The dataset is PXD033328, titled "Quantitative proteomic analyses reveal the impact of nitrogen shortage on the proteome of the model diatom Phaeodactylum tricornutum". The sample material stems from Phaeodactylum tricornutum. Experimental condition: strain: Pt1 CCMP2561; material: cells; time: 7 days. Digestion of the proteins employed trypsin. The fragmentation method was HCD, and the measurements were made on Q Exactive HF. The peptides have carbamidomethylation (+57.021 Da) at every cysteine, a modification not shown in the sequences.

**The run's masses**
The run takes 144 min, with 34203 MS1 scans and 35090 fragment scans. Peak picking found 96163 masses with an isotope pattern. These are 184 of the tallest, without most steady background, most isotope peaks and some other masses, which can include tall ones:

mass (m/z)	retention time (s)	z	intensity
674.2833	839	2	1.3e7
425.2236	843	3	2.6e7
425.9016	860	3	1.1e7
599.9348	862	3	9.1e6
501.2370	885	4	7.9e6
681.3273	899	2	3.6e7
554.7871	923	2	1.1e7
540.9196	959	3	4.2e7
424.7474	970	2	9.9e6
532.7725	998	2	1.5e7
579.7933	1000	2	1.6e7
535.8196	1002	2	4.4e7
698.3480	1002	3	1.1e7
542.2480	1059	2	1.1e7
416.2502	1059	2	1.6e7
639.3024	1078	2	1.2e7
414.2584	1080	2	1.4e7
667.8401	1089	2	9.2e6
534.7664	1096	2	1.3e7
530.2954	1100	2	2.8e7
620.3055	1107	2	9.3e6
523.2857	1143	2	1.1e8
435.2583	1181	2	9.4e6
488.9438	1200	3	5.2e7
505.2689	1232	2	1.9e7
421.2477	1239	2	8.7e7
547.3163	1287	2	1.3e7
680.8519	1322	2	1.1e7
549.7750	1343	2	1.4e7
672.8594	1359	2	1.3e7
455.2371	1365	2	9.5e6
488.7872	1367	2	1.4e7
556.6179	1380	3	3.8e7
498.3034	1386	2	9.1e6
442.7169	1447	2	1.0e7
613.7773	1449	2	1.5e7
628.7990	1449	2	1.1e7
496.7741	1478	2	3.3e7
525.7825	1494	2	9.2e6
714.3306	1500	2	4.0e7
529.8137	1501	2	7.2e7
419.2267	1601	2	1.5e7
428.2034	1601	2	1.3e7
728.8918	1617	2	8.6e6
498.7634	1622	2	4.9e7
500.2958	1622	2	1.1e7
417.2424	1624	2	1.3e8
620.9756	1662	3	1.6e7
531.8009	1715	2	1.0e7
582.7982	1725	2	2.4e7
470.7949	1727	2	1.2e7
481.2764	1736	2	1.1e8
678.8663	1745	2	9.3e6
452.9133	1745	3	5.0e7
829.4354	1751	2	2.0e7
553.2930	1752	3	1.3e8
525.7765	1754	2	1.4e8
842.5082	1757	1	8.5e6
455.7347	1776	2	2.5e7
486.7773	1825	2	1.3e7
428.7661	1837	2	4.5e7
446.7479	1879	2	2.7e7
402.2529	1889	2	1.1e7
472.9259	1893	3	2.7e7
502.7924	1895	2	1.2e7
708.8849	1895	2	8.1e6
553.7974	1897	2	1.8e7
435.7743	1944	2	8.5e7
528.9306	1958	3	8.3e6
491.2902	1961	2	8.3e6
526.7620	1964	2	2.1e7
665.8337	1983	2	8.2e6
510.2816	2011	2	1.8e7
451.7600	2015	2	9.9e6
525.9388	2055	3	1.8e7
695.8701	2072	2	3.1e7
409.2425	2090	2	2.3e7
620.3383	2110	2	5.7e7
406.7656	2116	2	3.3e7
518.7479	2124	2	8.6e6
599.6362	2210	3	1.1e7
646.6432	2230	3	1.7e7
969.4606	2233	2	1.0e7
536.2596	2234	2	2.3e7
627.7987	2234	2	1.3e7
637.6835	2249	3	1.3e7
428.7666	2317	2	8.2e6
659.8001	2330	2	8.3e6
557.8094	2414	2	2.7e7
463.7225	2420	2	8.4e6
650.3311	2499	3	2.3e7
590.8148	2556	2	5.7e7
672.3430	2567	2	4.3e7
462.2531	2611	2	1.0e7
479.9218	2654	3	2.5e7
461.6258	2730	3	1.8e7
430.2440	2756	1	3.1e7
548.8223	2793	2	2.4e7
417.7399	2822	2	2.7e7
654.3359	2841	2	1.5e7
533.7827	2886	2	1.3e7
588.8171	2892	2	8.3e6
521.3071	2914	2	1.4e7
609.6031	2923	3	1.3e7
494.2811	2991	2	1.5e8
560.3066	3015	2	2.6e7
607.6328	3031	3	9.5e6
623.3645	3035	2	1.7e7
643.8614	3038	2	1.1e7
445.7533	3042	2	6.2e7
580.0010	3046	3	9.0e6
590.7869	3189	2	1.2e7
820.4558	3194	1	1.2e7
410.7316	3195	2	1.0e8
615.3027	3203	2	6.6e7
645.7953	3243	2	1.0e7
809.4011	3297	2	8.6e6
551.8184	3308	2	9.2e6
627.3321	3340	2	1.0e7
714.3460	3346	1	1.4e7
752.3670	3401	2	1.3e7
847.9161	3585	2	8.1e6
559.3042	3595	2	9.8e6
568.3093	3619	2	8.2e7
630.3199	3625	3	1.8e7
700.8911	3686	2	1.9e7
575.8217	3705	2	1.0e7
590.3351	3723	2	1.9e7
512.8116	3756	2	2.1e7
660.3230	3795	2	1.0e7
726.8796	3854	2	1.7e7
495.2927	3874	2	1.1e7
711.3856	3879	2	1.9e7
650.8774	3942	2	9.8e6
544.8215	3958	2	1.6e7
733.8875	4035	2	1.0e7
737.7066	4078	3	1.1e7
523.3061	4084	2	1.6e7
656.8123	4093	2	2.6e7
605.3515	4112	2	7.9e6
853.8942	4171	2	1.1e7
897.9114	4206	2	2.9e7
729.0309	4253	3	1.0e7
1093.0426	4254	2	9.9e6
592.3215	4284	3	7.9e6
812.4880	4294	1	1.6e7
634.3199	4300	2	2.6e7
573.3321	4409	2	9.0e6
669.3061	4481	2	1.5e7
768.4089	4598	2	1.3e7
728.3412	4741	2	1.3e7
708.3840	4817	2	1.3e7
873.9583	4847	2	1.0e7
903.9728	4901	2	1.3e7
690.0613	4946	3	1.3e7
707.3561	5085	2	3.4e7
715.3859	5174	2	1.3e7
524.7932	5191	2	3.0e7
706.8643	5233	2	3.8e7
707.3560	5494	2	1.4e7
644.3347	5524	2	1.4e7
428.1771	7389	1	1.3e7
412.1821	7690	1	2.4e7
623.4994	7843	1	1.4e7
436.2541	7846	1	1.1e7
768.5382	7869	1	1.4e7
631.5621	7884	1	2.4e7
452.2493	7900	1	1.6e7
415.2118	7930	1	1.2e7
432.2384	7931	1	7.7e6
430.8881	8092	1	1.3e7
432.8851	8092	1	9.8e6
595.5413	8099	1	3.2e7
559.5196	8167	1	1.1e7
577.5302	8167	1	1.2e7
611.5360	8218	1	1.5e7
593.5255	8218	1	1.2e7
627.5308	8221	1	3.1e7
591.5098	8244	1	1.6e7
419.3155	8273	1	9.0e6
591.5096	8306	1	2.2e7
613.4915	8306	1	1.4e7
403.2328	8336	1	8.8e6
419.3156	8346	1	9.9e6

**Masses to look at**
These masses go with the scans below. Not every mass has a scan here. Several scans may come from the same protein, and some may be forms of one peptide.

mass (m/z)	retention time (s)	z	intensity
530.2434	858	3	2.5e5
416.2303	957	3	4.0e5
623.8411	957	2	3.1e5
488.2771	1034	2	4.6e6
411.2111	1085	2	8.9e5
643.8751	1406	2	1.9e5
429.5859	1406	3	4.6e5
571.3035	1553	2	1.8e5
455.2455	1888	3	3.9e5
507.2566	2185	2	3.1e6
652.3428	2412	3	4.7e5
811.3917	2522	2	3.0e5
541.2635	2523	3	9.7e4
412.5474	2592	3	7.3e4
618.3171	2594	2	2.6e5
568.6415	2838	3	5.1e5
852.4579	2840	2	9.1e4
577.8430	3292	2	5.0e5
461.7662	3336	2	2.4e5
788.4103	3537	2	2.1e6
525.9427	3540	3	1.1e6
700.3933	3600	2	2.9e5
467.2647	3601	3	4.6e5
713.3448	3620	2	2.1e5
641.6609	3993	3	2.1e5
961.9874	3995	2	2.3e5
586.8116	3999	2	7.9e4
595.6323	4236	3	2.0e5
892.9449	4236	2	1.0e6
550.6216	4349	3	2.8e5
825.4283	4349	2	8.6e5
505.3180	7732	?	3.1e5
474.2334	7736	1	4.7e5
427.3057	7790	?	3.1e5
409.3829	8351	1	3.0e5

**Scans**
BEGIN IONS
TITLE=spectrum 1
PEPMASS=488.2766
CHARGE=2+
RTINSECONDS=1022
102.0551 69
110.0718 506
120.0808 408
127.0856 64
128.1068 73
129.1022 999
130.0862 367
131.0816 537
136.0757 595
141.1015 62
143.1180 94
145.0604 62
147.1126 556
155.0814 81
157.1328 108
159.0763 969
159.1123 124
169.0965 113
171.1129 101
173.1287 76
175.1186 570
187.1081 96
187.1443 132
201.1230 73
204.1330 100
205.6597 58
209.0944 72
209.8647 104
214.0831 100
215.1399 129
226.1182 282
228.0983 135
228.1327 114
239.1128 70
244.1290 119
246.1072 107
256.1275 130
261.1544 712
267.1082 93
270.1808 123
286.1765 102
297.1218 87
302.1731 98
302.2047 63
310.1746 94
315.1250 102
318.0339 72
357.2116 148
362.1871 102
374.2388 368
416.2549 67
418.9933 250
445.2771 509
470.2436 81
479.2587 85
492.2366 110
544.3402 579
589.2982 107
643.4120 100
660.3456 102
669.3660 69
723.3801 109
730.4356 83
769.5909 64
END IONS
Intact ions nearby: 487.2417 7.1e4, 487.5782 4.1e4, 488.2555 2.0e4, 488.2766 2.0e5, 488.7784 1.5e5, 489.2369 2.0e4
Annotated peaks: y1-H2O = 129.1022; y1-NH3 = 130.0862; a2 = 131.0816; int(VA-CO) = 143.1180; int(GS) = 145.0604; y1 = 147.1126; b2 = 159.0763; int(SV-CO) = 159.1123; int(SV-H2O) = 169.0965; int(VA) = 171.1129; int(SV) = 187.1081; b3-H2O = 228.0983; int(IN) = 228.1327; y2-NH3 = 244.1290; b3 = 246.1072; y2 = 261.1544; int(VVA) = 270.1808; int(SVV) = 286.1765; b4-H2O = 315.1250; y3-NH3 = 357.2116; y3 = 374.2388; y4 = 445.2771; y5 = 544.3402; y6 = 643.4120; y7 = 730.4356
Potential peptides:
#1 TGSSVVAINK, probability 99%

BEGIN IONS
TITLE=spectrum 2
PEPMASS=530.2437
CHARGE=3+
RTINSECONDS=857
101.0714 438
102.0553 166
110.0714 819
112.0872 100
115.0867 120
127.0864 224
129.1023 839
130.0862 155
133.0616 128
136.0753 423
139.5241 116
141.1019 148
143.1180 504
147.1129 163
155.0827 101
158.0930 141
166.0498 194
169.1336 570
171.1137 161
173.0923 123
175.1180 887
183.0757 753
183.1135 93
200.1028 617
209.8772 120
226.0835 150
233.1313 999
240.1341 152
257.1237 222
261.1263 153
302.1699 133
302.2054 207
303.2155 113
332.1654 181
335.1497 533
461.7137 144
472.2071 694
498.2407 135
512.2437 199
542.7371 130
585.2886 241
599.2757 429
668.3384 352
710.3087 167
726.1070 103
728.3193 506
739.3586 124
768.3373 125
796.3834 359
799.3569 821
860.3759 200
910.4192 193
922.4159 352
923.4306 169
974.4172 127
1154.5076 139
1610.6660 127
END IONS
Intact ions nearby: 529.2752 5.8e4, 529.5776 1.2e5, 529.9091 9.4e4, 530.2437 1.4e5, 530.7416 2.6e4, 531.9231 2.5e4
Annotated peaks: immonium Q = 101.0714; immonium H = 110.0714; immonium R-NH3 = 112.0872; y1-NH3 = 158.0930; y1 = 175.1180; b2-NH3 = 183.0757; b2 = 200.1028; b3 = 257.1237; int(AM(ox)I) = 332.1654; y2 = 335.1497; y3 = 472.2071; y4 = 585.2886; b7-NH3 = 710.3087; y6-CH4SO = 739.3586; y7-CH4SO = 796.3834; y7 = 860.3759; y8 = 974.4172
Potential peptides:
#1 AQGLDQNGAM(ox)IHCR isolated at M+2, probability 98%

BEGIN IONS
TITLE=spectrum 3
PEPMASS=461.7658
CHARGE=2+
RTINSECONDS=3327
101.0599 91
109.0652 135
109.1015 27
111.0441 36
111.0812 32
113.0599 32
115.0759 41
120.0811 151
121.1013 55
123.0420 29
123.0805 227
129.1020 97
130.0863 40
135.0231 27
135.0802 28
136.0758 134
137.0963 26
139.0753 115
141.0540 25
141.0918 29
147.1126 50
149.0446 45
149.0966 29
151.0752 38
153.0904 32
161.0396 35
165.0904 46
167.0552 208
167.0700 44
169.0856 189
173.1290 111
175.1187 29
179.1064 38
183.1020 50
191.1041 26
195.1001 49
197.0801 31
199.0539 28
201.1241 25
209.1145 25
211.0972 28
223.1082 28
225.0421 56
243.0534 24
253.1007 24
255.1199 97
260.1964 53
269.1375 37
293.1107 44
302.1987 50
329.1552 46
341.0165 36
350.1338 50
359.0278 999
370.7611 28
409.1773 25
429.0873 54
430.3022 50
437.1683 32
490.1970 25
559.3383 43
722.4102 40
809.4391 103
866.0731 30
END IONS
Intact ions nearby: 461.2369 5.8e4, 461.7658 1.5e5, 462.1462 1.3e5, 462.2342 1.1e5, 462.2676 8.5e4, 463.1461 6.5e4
Annotated peaks: y1-H2O = 129.1020; y1-NH3 = 130.0863; immonium Y = 136.0758; y1 = 147.1126; a2 = 173.1290; b2 = 201.1241; y2 = 260.1964; y4 = 430.3022; y5 = 559.3383; y6 = 722.4102; y7 = 809.4391
Potential peptides:
#1 LSYEGLLK, probability 90%

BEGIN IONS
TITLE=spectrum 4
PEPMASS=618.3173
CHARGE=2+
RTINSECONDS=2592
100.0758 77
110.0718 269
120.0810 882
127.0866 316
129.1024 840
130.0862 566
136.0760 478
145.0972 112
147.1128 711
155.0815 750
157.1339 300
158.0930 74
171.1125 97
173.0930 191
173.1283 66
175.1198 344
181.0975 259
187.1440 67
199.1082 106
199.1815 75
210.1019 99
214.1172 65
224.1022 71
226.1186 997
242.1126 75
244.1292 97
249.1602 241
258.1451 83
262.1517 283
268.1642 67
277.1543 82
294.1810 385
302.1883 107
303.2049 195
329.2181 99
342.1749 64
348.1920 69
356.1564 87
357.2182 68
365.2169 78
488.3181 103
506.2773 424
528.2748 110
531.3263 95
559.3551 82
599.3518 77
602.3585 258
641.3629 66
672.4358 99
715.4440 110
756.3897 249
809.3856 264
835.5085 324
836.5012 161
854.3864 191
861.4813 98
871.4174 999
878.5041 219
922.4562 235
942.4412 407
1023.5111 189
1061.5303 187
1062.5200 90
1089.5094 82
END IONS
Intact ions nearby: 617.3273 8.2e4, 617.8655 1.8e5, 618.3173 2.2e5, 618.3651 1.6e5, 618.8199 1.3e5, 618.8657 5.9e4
Annotated peaks: immonium F = 120.0810; y1-H2O = 129.1024; y1-NH3 = 130.0862; y1 = 147.1128; y2-NH3 = 277.1543; y2 = 294.1810; y3-NH3 = 348.1920; y3 = 365.2169; b4 = 528.2748; b5 = 641.3629; b6 = 756.3897; b7-NH3 = 854.3864; b7 = 871.4174; b8 = 942.4412; y9-H2O = 1061.5303; b9 = 1089.5094
Potential peptides:
#1 RLEELDDAFK, probability 99%

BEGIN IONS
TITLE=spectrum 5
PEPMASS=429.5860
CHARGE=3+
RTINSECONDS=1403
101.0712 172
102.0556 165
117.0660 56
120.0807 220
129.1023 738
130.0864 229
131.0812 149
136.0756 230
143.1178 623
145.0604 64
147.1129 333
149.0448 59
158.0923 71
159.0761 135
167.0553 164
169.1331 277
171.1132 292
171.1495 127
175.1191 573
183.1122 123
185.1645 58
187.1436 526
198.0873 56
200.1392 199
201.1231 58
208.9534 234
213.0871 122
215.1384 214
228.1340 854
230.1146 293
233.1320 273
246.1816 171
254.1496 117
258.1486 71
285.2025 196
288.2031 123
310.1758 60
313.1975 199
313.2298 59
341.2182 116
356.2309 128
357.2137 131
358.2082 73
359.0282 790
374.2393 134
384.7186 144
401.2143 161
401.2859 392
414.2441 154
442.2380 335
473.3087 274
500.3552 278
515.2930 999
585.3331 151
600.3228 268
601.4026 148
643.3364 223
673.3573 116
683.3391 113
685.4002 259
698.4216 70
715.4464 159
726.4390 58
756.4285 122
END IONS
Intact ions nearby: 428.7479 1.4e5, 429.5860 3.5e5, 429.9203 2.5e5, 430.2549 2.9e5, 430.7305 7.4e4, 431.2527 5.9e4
Annotated peaks: immonium Q = 101.0712; immonium E = 102.0556; y1-H2O = 129.1023; y1-NH3 = 130.0864; y1 = 147.1129; y2 = 246.1816; a3 = 285.2025; b3 = 313.1975; y3-H2O = 356.2309; y3-NH3 = 357.2137; y3 = 374.2393; a4 = 414.2441; b4 = 442.2380; y4 = 473.3087; b7-H2O = 683.3391
Potential peptides:
#1 RGVETGTLVQVK, probability 99%
Further peaks fit a co-eluting peptide: GSNTVLLR (2+), giving b2 = 145.0604; y1 = 175.1191; y2 = 288.2031; y3 = 401.2859; y4 = 500.3552; y5 = 601.4026; y6 = 715.4464

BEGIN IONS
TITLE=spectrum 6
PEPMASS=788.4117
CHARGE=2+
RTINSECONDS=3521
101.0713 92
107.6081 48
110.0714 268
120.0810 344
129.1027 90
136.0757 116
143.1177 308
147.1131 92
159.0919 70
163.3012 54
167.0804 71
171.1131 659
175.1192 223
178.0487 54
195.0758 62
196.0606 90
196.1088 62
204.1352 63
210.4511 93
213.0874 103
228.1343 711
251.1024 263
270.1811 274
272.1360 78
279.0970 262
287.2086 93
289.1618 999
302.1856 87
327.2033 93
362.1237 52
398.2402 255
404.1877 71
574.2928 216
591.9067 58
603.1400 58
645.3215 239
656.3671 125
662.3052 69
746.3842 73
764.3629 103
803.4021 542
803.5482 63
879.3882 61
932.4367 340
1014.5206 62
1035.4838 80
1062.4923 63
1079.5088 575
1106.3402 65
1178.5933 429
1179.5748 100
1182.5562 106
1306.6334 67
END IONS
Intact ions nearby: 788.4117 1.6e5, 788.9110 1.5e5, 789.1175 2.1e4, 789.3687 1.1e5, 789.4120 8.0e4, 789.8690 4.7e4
Annotated peaks: immonium Q = 101.0713; immonium F = 120.0810; a2 = 143.1177; b2 = 171.1131; y1 = 175.1192; int(VQ) = 228.1343; b3 = 270.1811; y2-NH3 = 272.1360; y2 = 289.1618; int(VVQ) = 327.2033; b4 = 398.2402; y3 = 404.1877; y5 = 574.2928; y6 = 645.3215; y7 = 746.3842; y8 = 803.4021; y9 = 932.4367; y10-NH3 = 1062.4923; y10 = 1079.5088; y11 = 1178.5933; y12 = 1306.6334
Potential peptides:
#1 AVVQVFEGTAGIDNR, probability 99%

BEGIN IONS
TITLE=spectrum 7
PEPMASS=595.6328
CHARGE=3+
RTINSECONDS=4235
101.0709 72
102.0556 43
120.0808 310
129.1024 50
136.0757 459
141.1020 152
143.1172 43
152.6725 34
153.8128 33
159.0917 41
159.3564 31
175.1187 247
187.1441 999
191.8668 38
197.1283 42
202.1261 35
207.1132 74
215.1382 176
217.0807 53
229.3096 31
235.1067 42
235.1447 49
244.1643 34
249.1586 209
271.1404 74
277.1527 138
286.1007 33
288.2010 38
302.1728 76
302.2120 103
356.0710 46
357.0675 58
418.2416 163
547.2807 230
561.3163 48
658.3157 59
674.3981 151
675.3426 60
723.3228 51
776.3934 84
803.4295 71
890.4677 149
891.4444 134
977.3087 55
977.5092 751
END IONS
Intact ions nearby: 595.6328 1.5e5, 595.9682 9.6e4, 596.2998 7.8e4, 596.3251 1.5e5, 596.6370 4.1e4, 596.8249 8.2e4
Annotated peaks: immonium Q = 101.0709; immonium E = 102.0556; immonium F = 120.0808; immonium Y = 136.0757; y1 = 175.1187; a2 = 249.1586; int(VGN) = 271.1404; b2 = 277.1527; y4 = 418.2416; b5 = 547.2807; y6-NH3 = 658.3157; y6 = 675.3426; y7 = 776.3934
Potential peptides:
#1 LYVGNLSFDTQEGSVR, probability 90%

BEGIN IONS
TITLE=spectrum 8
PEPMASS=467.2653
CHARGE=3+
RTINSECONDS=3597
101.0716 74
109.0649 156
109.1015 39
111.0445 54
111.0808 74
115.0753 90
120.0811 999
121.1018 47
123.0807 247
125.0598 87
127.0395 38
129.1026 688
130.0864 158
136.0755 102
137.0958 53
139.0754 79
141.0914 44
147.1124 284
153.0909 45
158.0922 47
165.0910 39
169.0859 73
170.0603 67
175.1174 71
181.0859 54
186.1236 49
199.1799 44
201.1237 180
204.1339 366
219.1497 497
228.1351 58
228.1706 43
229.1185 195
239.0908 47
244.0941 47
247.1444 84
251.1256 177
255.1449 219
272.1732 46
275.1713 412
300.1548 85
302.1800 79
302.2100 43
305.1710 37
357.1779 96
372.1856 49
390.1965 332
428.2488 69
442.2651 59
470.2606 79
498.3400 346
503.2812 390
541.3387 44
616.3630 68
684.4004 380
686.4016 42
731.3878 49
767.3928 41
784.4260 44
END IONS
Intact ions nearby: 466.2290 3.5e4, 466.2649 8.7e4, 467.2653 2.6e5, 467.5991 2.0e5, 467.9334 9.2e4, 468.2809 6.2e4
Annotated peaks: immonium Q = 101.0716; y1-H2O = 129.1026; y1-NH3 = 130.0864; y1 = 147.1124; y2-H2O = 186.1236; y2 = 204.1339; b2 = 228.1706; int(DAG) = 244.0941; y3 = 275.1713; int(LDA) = 300.1548; int(LQD) = 357.1779; y4-H2O = 372.1856; y4 = 390.1965; b4 = 428.2488; int(KAEL) = 442.2651; int(LQDL) = 470.2606; y5 = 503.2812; b5 = 541.3387; y6 = 616.3630; y7 = 731.3878; b7-NH3 = 767.3928; b7 = 784.4260
Potential peptides:
#1 VKAELQDLLDAGK, probability 99%

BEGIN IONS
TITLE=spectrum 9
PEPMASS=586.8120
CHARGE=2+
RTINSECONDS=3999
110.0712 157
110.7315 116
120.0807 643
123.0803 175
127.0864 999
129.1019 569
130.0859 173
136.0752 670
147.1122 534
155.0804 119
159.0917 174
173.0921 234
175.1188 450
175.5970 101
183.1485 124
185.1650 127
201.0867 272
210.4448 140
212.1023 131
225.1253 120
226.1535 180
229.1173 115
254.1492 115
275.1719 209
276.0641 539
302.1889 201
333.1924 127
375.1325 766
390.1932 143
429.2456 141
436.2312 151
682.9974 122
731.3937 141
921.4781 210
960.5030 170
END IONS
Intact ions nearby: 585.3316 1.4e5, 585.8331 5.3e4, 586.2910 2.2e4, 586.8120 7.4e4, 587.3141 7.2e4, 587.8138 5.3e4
Compared with scan 8, this peptide measures about 227.16 Da lighter. Recurring here: scan 8's y1, y3, y4 and y7. Shifted by that mass: that scan's b4 to 201.0867 (b2 here).
Annotated peaks: y1-H2O = 129.1019; y1-NH3 = 130.0859; y1 = 147.1122; a2 = 173.0921; b2 = 201.0867; y3 = 275.1719; y4 = 390.1932; y7 = 731.3937
Potential peptides:
#1 AELQDLLDAGK, probability 99%

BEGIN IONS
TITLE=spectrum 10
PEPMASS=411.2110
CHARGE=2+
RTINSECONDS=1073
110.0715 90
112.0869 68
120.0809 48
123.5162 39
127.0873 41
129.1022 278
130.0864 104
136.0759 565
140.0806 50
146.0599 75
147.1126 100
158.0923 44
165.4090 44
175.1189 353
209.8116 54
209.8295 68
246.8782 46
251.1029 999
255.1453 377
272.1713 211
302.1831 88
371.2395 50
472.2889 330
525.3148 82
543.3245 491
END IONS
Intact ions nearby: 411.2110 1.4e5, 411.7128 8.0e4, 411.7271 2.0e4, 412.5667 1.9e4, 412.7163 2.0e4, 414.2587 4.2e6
Annotated peaks: immonium R-NH3 = 112.0869; immonium Y = 136.0759; y1-NH3 = 158.0923; y1 = 175.1189; a2 = 251.1029; y2-NH3 = 255.1453; y2 = 272.1713; y3 = 371.2395; y4 = 472.2889; y5-H2O = 525.3148; y5 = 543.3245
Potential peptides:
#1 DYATVPR, probability 95%

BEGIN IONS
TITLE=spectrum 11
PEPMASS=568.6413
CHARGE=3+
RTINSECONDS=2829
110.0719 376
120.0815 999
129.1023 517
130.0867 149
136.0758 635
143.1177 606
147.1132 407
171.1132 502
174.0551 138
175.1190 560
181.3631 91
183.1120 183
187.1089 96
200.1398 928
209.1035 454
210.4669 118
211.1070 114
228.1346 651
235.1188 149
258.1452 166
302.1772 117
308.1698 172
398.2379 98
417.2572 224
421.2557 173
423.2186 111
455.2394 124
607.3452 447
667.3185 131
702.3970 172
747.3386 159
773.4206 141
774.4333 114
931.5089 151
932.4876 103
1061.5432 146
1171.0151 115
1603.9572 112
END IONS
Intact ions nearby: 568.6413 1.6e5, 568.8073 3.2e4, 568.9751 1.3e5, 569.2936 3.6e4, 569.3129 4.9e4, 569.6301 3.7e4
Compared with scan 6, this peptide measures about 128.09 Da heavier. Recurring here: scan 6's b2 and b4. Moved by the same mass: scan 6's y2 to 417.2572 (y3 here), y5 to 702.3970 (y6 here).
Annotated peaks: immonium F = 120.0815; y1-H2O = 129.1023; y1-NH3 = 130.0867; a2 = 143.1177; y1 = 147.1132; b2 = 171.1132; b4 = 398.2379; y3 = 417.2572; y6 = 702.3970; b7 = 773.4206
Potential peptides:
#1 AVVQVFEGTAGIDNRK, probability 90%

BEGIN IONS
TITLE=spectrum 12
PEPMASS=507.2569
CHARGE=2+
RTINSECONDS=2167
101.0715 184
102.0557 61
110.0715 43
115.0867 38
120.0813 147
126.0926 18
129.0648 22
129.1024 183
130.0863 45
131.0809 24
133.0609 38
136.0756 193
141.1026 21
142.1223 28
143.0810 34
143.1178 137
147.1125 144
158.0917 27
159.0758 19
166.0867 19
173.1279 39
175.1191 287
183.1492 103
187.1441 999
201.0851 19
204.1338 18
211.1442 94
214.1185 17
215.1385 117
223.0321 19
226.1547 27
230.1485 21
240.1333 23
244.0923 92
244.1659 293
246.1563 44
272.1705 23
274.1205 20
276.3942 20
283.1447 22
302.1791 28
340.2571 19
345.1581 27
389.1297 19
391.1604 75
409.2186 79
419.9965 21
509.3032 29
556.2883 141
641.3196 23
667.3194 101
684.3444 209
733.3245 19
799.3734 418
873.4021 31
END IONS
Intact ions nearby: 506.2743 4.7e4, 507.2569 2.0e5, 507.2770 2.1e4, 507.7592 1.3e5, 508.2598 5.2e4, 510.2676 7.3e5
Annotated peaks: immonium Q = 101.0715; immonium F = 120.0813; immonium Y = 136.0756; y1-NH3 = 158.0917; y1 = 175.1191; a2 = 187.1441; b2 = 215.1385; int(DQ) = 244.0923; y2 = 246.1563; int(DQF) = 391.1604; y3 = 409.2186; y4 = 556.2883; y5-NH3 = 667.3194; y5 = 684.3444; y6 = 799.3734
Potential peptides:
#1 TLDQFYAR, probability 99%

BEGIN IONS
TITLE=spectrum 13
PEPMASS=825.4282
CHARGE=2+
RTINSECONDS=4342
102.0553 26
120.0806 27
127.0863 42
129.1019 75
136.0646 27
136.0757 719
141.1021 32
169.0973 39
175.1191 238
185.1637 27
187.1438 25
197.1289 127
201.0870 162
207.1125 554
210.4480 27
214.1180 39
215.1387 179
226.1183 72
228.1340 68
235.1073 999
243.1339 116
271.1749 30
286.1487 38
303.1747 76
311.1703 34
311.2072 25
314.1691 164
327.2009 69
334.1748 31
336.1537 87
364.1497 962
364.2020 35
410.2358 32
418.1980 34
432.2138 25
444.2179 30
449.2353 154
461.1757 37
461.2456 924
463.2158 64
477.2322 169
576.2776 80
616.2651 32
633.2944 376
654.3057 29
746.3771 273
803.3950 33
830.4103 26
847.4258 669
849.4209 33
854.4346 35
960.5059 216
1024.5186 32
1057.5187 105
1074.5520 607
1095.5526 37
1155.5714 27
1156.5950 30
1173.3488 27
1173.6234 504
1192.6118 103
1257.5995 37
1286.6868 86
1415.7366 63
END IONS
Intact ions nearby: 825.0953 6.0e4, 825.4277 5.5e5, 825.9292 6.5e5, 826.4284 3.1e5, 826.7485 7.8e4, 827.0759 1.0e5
Annotated peaks: immonium E = 102.0553; immonium Y = 136.0757; y1 = 175.1191; int(LT-CO) = 187.1438; int(LT-H2O) = 197.1289; int(AE) = 201.0870; a2 = 207.1125; int(VN) = 214.1180; int(LT) = 215.1387; int(NL) = 228.1340; b2 = 235.1073; int(EI) = 243.1339; y2-NH3 = 286.1487; y2 = 303.1747; int(AEI) = 314.1691; int(IVN) = 327.2009; a3 = 336.1537; b3 = 364.1497; y4-NH3 = 444.2179; a4 = 449.2353; y4 = 461.2456; b4 = 477.2322; y5 = 576.2776; y6-NH3 = 616.2651; y6 = 633.2944; y7 = 746.3771; y8-NH3 = 830.4103; y8 = 847.4258; y9 = 960.5059; y10-NH3 = 1057.5187; y10 = 1074.5520; y11-NH3 = 1156.5950; y11 = 1173.6234; y12 = 1286.6868; y13 = 1415.7366
Potential peptides:
#1 YAEIVNLTLGDGTQR, probability 99%

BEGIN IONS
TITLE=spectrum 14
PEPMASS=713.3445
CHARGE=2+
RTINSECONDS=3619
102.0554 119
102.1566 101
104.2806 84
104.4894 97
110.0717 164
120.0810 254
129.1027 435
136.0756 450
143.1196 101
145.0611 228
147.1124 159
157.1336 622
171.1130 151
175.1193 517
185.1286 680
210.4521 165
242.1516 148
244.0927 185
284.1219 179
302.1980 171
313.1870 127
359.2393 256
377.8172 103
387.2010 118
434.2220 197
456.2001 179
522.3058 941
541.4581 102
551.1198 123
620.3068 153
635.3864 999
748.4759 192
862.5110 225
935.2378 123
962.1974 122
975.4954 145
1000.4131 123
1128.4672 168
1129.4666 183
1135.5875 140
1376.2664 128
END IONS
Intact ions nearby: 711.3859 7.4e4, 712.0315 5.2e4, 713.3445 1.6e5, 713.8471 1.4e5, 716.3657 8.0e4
Annotated peaks: immonium E = 102.0554; y1-H2O = 129.1027; immonium Y = 136.0756; y1 = 147.1124; a2 = 157.1336; b2 = 185.1286; int(ALGA) = 313.1870; y4 = 434.2220; y5 = 620.3068; y8 = 1000.4131; y10 = 1128.4672; y10 isotope = 1129.4666
Potential peptides:
#1 LALGAGCYWGTEK, probability 99%

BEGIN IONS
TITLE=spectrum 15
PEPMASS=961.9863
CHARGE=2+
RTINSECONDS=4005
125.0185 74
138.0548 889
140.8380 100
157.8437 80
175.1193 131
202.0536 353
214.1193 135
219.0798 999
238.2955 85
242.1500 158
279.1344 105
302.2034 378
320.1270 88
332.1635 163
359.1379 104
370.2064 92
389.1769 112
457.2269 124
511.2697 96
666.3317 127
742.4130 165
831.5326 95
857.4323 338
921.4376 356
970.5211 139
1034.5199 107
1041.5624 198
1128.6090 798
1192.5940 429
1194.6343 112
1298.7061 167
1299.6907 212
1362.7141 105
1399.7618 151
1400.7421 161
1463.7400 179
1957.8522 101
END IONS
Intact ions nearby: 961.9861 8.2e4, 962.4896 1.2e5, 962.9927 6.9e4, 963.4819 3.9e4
Annotated peaks: y1 = 175.1193; b2 = 219.0798; b3 = 332.1635; y8 = 921.4376; y9 = 1034.5199; y10-CH4SO = 1041.5624; y11 = 1192.5940; y13-CH4SO = 1298.7061; y13 = 1362.7141; y14 = 1463.7400
Potential peptides:
#1 AM(ox)IQTGISAIDVM(ox)NSIAR, probability 90%

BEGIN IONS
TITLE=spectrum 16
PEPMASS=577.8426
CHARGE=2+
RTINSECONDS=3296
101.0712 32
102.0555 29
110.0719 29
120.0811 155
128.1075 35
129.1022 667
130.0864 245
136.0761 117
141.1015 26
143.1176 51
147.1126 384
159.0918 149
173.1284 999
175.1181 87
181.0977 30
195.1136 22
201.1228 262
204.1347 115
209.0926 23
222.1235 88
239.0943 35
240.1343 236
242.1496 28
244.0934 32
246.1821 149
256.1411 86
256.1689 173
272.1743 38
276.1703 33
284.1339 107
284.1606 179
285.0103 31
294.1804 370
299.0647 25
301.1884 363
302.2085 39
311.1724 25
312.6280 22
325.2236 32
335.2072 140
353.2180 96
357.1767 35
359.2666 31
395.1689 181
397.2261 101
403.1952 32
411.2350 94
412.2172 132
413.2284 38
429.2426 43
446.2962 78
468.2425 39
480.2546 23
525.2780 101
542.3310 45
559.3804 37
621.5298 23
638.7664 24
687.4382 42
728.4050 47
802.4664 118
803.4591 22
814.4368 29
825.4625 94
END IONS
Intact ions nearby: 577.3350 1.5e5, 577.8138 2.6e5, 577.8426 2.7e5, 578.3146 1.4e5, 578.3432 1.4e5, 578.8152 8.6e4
Annotated peaks: immonium Q = 101.0712; y1-H2O = 129.1022; y1-NH3 = 130.0864; y1 = 147.1126; b2-H2O = 222.1235; b2 = 240.1343; y2 = 246.1821; a3 = 325.2236; b3-H2O = 335.2072; b3 = 353.2180; int(LDQ) = 357.1767; y3 = 359.2666; y4 = 446.2962; b4 = 468.2425; y5 = 559.3804; y6 = 687.4382; y7 = 802.4664
Potential peptides:
#1 (pyro)-QKLDQLSIVK, probability 99%

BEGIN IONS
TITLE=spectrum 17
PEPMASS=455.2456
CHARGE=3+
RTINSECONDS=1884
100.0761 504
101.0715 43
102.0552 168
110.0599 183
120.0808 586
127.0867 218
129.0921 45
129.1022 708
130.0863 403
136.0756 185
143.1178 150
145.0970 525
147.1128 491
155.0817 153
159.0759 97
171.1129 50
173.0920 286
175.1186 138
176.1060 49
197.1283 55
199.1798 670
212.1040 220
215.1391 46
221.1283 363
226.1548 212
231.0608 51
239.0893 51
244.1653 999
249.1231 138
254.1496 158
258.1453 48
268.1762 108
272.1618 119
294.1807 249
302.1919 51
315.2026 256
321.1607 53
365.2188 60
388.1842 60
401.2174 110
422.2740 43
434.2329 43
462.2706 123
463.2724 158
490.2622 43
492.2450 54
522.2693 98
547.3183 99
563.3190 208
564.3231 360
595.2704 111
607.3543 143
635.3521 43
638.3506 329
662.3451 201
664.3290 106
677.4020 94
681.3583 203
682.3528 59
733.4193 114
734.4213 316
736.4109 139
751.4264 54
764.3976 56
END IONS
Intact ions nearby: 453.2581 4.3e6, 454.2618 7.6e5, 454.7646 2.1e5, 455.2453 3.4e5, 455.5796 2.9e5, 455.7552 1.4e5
Compared with scan 4, the neutral mass is about 128.09 Da heavier. The peaks in common include scan 4's y1, y2 and y3.
Annotated peaks: immonium E = 102.0552; immonium F = 120.0808; y1-H2O = 129.1022; y1-NH3 = 130.0863; y1 = 147.1128; b2-NH3 = 268.1762; y2 = 294.1807; y3 = 365.2188; b7-NH3++ = 434.2329; y5 = 595.2704; b5-H2O = 638.3506
Potential peptides:
#1 KRLEELDDAFK, probability 90%

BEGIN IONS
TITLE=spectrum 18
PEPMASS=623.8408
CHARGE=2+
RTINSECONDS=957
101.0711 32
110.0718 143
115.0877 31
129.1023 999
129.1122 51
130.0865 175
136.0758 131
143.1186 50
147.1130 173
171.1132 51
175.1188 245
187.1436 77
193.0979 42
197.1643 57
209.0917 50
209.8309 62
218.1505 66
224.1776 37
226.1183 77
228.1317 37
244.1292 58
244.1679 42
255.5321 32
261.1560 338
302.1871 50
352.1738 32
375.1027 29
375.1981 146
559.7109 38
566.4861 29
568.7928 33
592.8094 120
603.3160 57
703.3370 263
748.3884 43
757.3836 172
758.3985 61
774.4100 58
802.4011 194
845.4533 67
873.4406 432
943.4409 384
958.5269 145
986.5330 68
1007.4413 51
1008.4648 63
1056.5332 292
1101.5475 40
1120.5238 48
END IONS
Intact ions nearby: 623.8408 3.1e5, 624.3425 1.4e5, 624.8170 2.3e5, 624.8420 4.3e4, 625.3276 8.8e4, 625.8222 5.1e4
Annotated peaks: y1-H2O = 129.1023; immonium R = 129.1122; y1-NH3 = 130.0865; y1 = 147.1130; y2-NH3 = 244.1292; y2 = 261.1560; b7++ = 352.1738; b7 = 703.3370; a8 = 774.4100; b8 = 802.4011; a9 = 845.4533; b9 = 873.4406; y10-NH3 = 958.5269; b10 = 986.5330
Potential peptides:
#1 DRTGSSVVAINK, probability 90%

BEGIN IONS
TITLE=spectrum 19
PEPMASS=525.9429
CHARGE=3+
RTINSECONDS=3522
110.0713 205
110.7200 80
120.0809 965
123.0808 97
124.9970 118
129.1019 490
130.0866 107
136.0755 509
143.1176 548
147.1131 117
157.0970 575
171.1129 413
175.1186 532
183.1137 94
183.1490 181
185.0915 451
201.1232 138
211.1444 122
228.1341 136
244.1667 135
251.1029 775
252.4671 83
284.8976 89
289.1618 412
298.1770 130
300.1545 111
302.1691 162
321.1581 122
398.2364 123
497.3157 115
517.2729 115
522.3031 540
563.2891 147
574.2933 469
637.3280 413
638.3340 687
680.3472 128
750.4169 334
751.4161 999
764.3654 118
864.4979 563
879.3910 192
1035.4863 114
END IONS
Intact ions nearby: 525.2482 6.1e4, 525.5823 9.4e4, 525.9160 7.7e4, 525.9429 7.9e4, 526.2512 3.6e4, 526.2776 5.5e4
The same neutral mass as scan 6, at another charge and at about the same time. Shared peaks include that scan's b2, b4, y1, y2 and y5.
Annotated peaks: immonium F = 120.0809; a2 = 143.1176; b2 = 171.1129; y1 = 175.1186; y2 = 289.1618; b4 = 398.2364; y4 = 517.2729; y5 = 574.2933
Potential peptides:
#1 AVVQVFEGTAGIDNR, probability 99%

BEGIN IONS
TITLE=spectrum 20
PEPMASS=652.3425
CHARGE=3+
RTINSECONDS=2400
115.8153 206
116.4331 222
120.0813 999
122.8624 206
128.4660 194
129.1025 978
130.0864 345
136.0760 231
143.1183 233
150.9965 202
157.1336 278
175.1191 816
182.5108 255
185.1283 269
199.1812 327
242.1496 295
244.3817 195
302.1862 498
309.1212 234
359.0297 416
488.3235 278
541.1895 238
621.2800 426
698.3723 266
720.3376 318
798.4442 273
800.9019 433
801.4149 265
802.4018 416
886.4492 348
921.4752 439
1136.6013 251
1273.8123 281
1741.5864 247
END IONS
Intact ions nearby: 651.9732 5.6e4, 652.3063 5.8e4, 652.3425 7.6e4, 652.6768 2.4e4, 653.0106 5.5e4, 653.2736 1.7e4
Annotated peaks: a2 = 157.1336; y1 = 175.1191; b2 = 185.1283; b3 = 242.1496; y5 = 621.2800; y6 = 720.3376; y15++ = 800.9019; y7-H2O = 801.4149; y7-NH3 = 802.4018; y18++ = 921.4752; b12 = 1136.6013
Potential peptides:
#1 IAGIAARPDAAEVVTCQGR, probability 90%

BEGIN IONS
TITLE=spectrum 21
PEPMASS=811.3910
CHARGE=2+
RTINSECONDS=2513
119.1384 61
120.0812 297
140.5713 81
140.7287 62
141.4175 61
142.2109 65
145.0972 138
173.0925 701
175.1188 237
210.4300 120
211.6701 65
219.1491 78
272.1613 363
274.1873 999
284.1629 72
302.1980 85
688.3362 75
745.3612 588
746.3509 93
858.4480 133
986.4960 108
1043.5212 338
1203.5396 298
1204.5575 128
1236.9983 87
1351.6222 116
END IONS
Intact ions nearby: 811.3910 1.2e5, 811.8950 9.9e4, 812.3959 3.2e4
Annotated peaks: immonium F = 120.0812; a2 = 145.0972; b2 = 173.0925; y1 = 175.1188; b3 = 272.1613; y2 = 274.1873; y8 = 688.3362; y9 = 745.3612; y10 = 858.4480; y12 = 986.4960; y13 = 1043.5212; y14 = 1203.5396
Potential peptides:
#1 TAVFCGGAIGGGAGGDVR, probability 99%

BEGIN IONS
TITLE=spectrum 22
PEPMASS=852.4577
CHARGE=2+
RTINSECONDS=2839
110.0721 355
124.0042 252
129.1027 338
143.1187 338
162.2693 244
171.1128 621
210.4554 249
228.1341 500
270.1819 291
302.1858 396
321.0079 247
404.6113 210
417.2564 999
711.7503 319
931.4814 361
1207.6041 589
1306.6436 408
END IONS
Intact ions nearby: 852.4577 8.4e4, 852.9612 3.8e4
Compared with scan 6, the neutral mass is about 128.09 Da heavier. The peaks in common include scan 6's b2 and b3. Moved by the same mass: that scan's y2 to 417.2564 (y3 here), y10 to 1207.6041 (y11 here).
Annotated peaks: y1-H2O = 129.1027; a2 = 143.1187; b2 = 171.1128; int(VQ) = 228.1341; b3 = 270.1819; y3 = 417.2564; b9 = 931.4814; y11 = 1207.6041
Potential peptides:
#1 AVVQVFEGTAGIDNRK, probability 90%

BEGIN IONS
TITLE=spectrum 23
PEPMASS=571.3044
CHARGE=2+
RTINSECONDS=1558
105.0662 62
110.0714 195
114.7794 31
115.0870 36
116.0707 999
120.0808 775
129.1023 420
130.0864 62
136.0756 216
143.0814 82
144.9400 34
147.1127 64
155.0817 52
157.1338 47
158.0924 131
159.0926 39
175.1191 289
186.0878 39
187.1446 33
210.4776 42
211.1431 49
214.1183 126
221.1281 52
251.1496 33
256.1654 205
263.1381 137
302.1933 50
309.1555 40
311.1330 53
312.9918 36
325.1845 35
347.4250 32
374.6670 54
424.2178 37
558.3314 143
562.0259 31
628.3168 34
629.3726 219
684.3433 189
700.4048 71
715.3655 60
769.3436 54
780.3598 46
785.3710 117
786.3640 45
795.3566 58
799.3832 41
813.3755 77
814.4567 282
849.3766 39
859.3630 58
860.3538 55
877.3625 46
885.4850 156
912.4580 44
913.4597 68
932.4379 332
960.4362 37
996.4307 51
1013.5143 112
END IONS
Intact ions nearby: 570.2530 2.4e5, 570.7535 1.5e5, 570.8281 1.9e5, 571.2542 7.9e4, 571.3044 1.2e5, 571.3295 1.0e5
Compared with scan 12, the neutral mass is about 128.10 Da heavier. Shared peaks include scan 12's y1, y5 and y6.
Annotated peaks: immonium F = 120.0808; immonium Y = 136.0756; y1-NH3 = 158.0924; y1 = 175.1191; y5 = 684.3433; b6-H2O = 715.3655; y6 = 799.3832; y7 = 912.4580; y8 = 1013.5143
Potential peptides:
#1 KTLDQFYAR, probability 99%

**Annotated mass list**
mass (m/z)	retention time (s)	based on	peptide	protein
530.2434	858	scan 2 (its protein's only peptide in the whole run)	AQGLDQNGAM(ox)IHCR isolated at M+2	MPN domain-containing protein (A0A8J9TKL9) (rests on one peptide)
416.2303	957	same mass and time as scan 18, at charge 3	DRTGSSVVAINK	N-terminal histone linker H1 (B7FTP2)
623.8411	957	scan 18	DRTGSSVVAINK	N-terminal histone linker H1 (B7FTP2)
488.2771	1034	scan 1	TGSSVVAINK	N-terminal histone linker H1 (B7FTP2)
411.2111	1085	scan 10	DYATVPR	Vacuolar proton pump subunit B (B7FQQ8)
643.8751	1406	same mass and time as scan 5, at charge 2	RGVETGTLVQVK	N-terminal histone linker H1 (B7FTP2)
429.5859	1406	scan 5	RGVETGTLVQVK	N-terminal histone linker H1 (B7FTP2)
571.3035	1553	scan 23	KTLDQFYAR	Vacuolar proton pump subunit B (B7FQQ8)
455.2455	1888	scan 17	KRLEELDDAFK	SDH2
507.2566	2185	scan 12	TLDQFYAR	Vacuolar proton pump subunit B (B7FQQ8)
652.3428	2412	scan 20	IAGIAARPDAAEVVTCQGR	Coatomer subunit zeta (A0A8J9SEQ5)
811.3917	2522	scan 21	TAVFCGGAIGGGAGGDVR	Coatomer subunit zeta (A0A8J9SEQ5)
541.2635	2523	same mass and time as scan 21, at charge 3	TAVFCGGAIGGGAGGDVR	Coatomer subunit zeta (A0A8J9SEQ5)
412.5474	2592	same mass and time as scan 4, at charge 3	RLEELDDAFK	SDH2
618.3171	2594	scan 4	RLEELDDAFK	SDH2
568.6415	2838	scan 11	AVVQVFEGTAGIDNRK	Vacuolar proton pump subunit B (B7FQQ8)
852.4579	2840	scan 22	AVVQVFEGTAGIDNRK	Vacuolar proton pump subunit B (B7FQQ8)
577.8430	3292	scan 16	(pyro)-QKLDQLSIVK	Vacuolar proton pump subunit B (B7FQQ8)
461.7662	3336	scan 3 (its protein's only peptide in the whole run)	LSYEGLLK	Uncharacterized protein (B7G2V7) (rests on one peptide)
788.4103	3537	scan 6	AVVQVFEGTAGIDNR	Vacuolar proton pump subunit B (B7FQQ8)
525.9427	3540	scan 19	AVVQVFEGTAGIDNR	Vacuolar proton pump subunit B (B7FQQ8)
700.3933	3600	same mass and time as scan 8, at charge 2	VKAELQDLLDAGK	peptide-methionine (S)-S-oxide reductase (B7FP23)
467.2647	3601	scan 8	VKAELQDLLDAGK	peptide-methionine (S)-S-oxide reductase (B7FP23)
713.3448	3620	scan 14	LALGAGCYWGTEK	peptide-methionine (S)-S-oxide reductase (B7FP23)
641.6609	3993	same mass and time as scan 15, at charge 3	AM(ox)IQTGISAIDVM(ox)NSIAR	Vacuolar proton pump subunit B (B7FQQ8)
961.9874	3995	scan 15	AM(ox)IQTGISAIDVM(ox)NSIAR	Vacuolar proton pump subunit B (B7FQQ8)
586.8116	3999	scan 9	AELQDLLDAGK	peptide-methionine (S)-S-oxide reductase (B7FP23)
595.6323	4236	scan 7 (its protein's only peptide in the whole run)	LYVGNLSFDTQEGSVR	RRM domain-containing protein (A0A8J9SJB2) (rests on one peptide)
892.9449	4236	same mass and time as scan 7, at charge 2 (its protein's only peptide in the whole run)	LYVGNLSFDTQEGSVR	RRM domain-containing protein (A0A8J9SJB2) (rests on one peptide)
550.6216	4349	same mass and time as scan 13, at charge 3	YAEIVNLTLGDGTQR	Vacuolar proton pump subunit B (B7FQQ8)
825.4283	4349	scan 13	YAEIVNLTLGDGTQR	Vacuolar proton pump subunit B (B7FQQ8)
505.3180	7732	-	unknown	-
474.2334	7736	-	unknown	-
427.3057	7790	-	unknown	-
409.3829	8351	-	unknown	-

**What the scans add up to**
- Scans 1, 5 and 18: 3 peptides of N-terminal histone linker H1 (PHATRDRAFT_44318, B7FTP2). These scans cover residues 16-27 and 48-59 of its 150 residues.
- Scans 4 and 17: 2 peptides of Succinate dehydrogenase [ubiquinone] iron-sulfur subunit, mitochondrial (SDH2, B7GA40). These scans cover residues 229-239 of its 273 residues.
- Scans 6, 10, 11, 12, 13, 15, 16, 19, 22 and 23: 8 peptides of Vacuolar proton pump subunit B (PHATRDRAFT_24978, B7FQQ8). These scans cover residues 14-30, 54-68, 80-95, 154-171 and 483-491 of its 506 residues.
- Scans 8, 9 and 14: 3 peptides of peptide-methionine (S)-S-oxide reductase (PHATRDRAFT_17362, B7FP23). These scans cover residues 8-20 and 124-136 of its 190 residues.
- Scans 20 and 21: 2 peptides of Coatomer subunit zeta (PTTT1_LOCUS42870, A0A8J9SEQ5). These scans cover residues 49-85 of its 171 residues.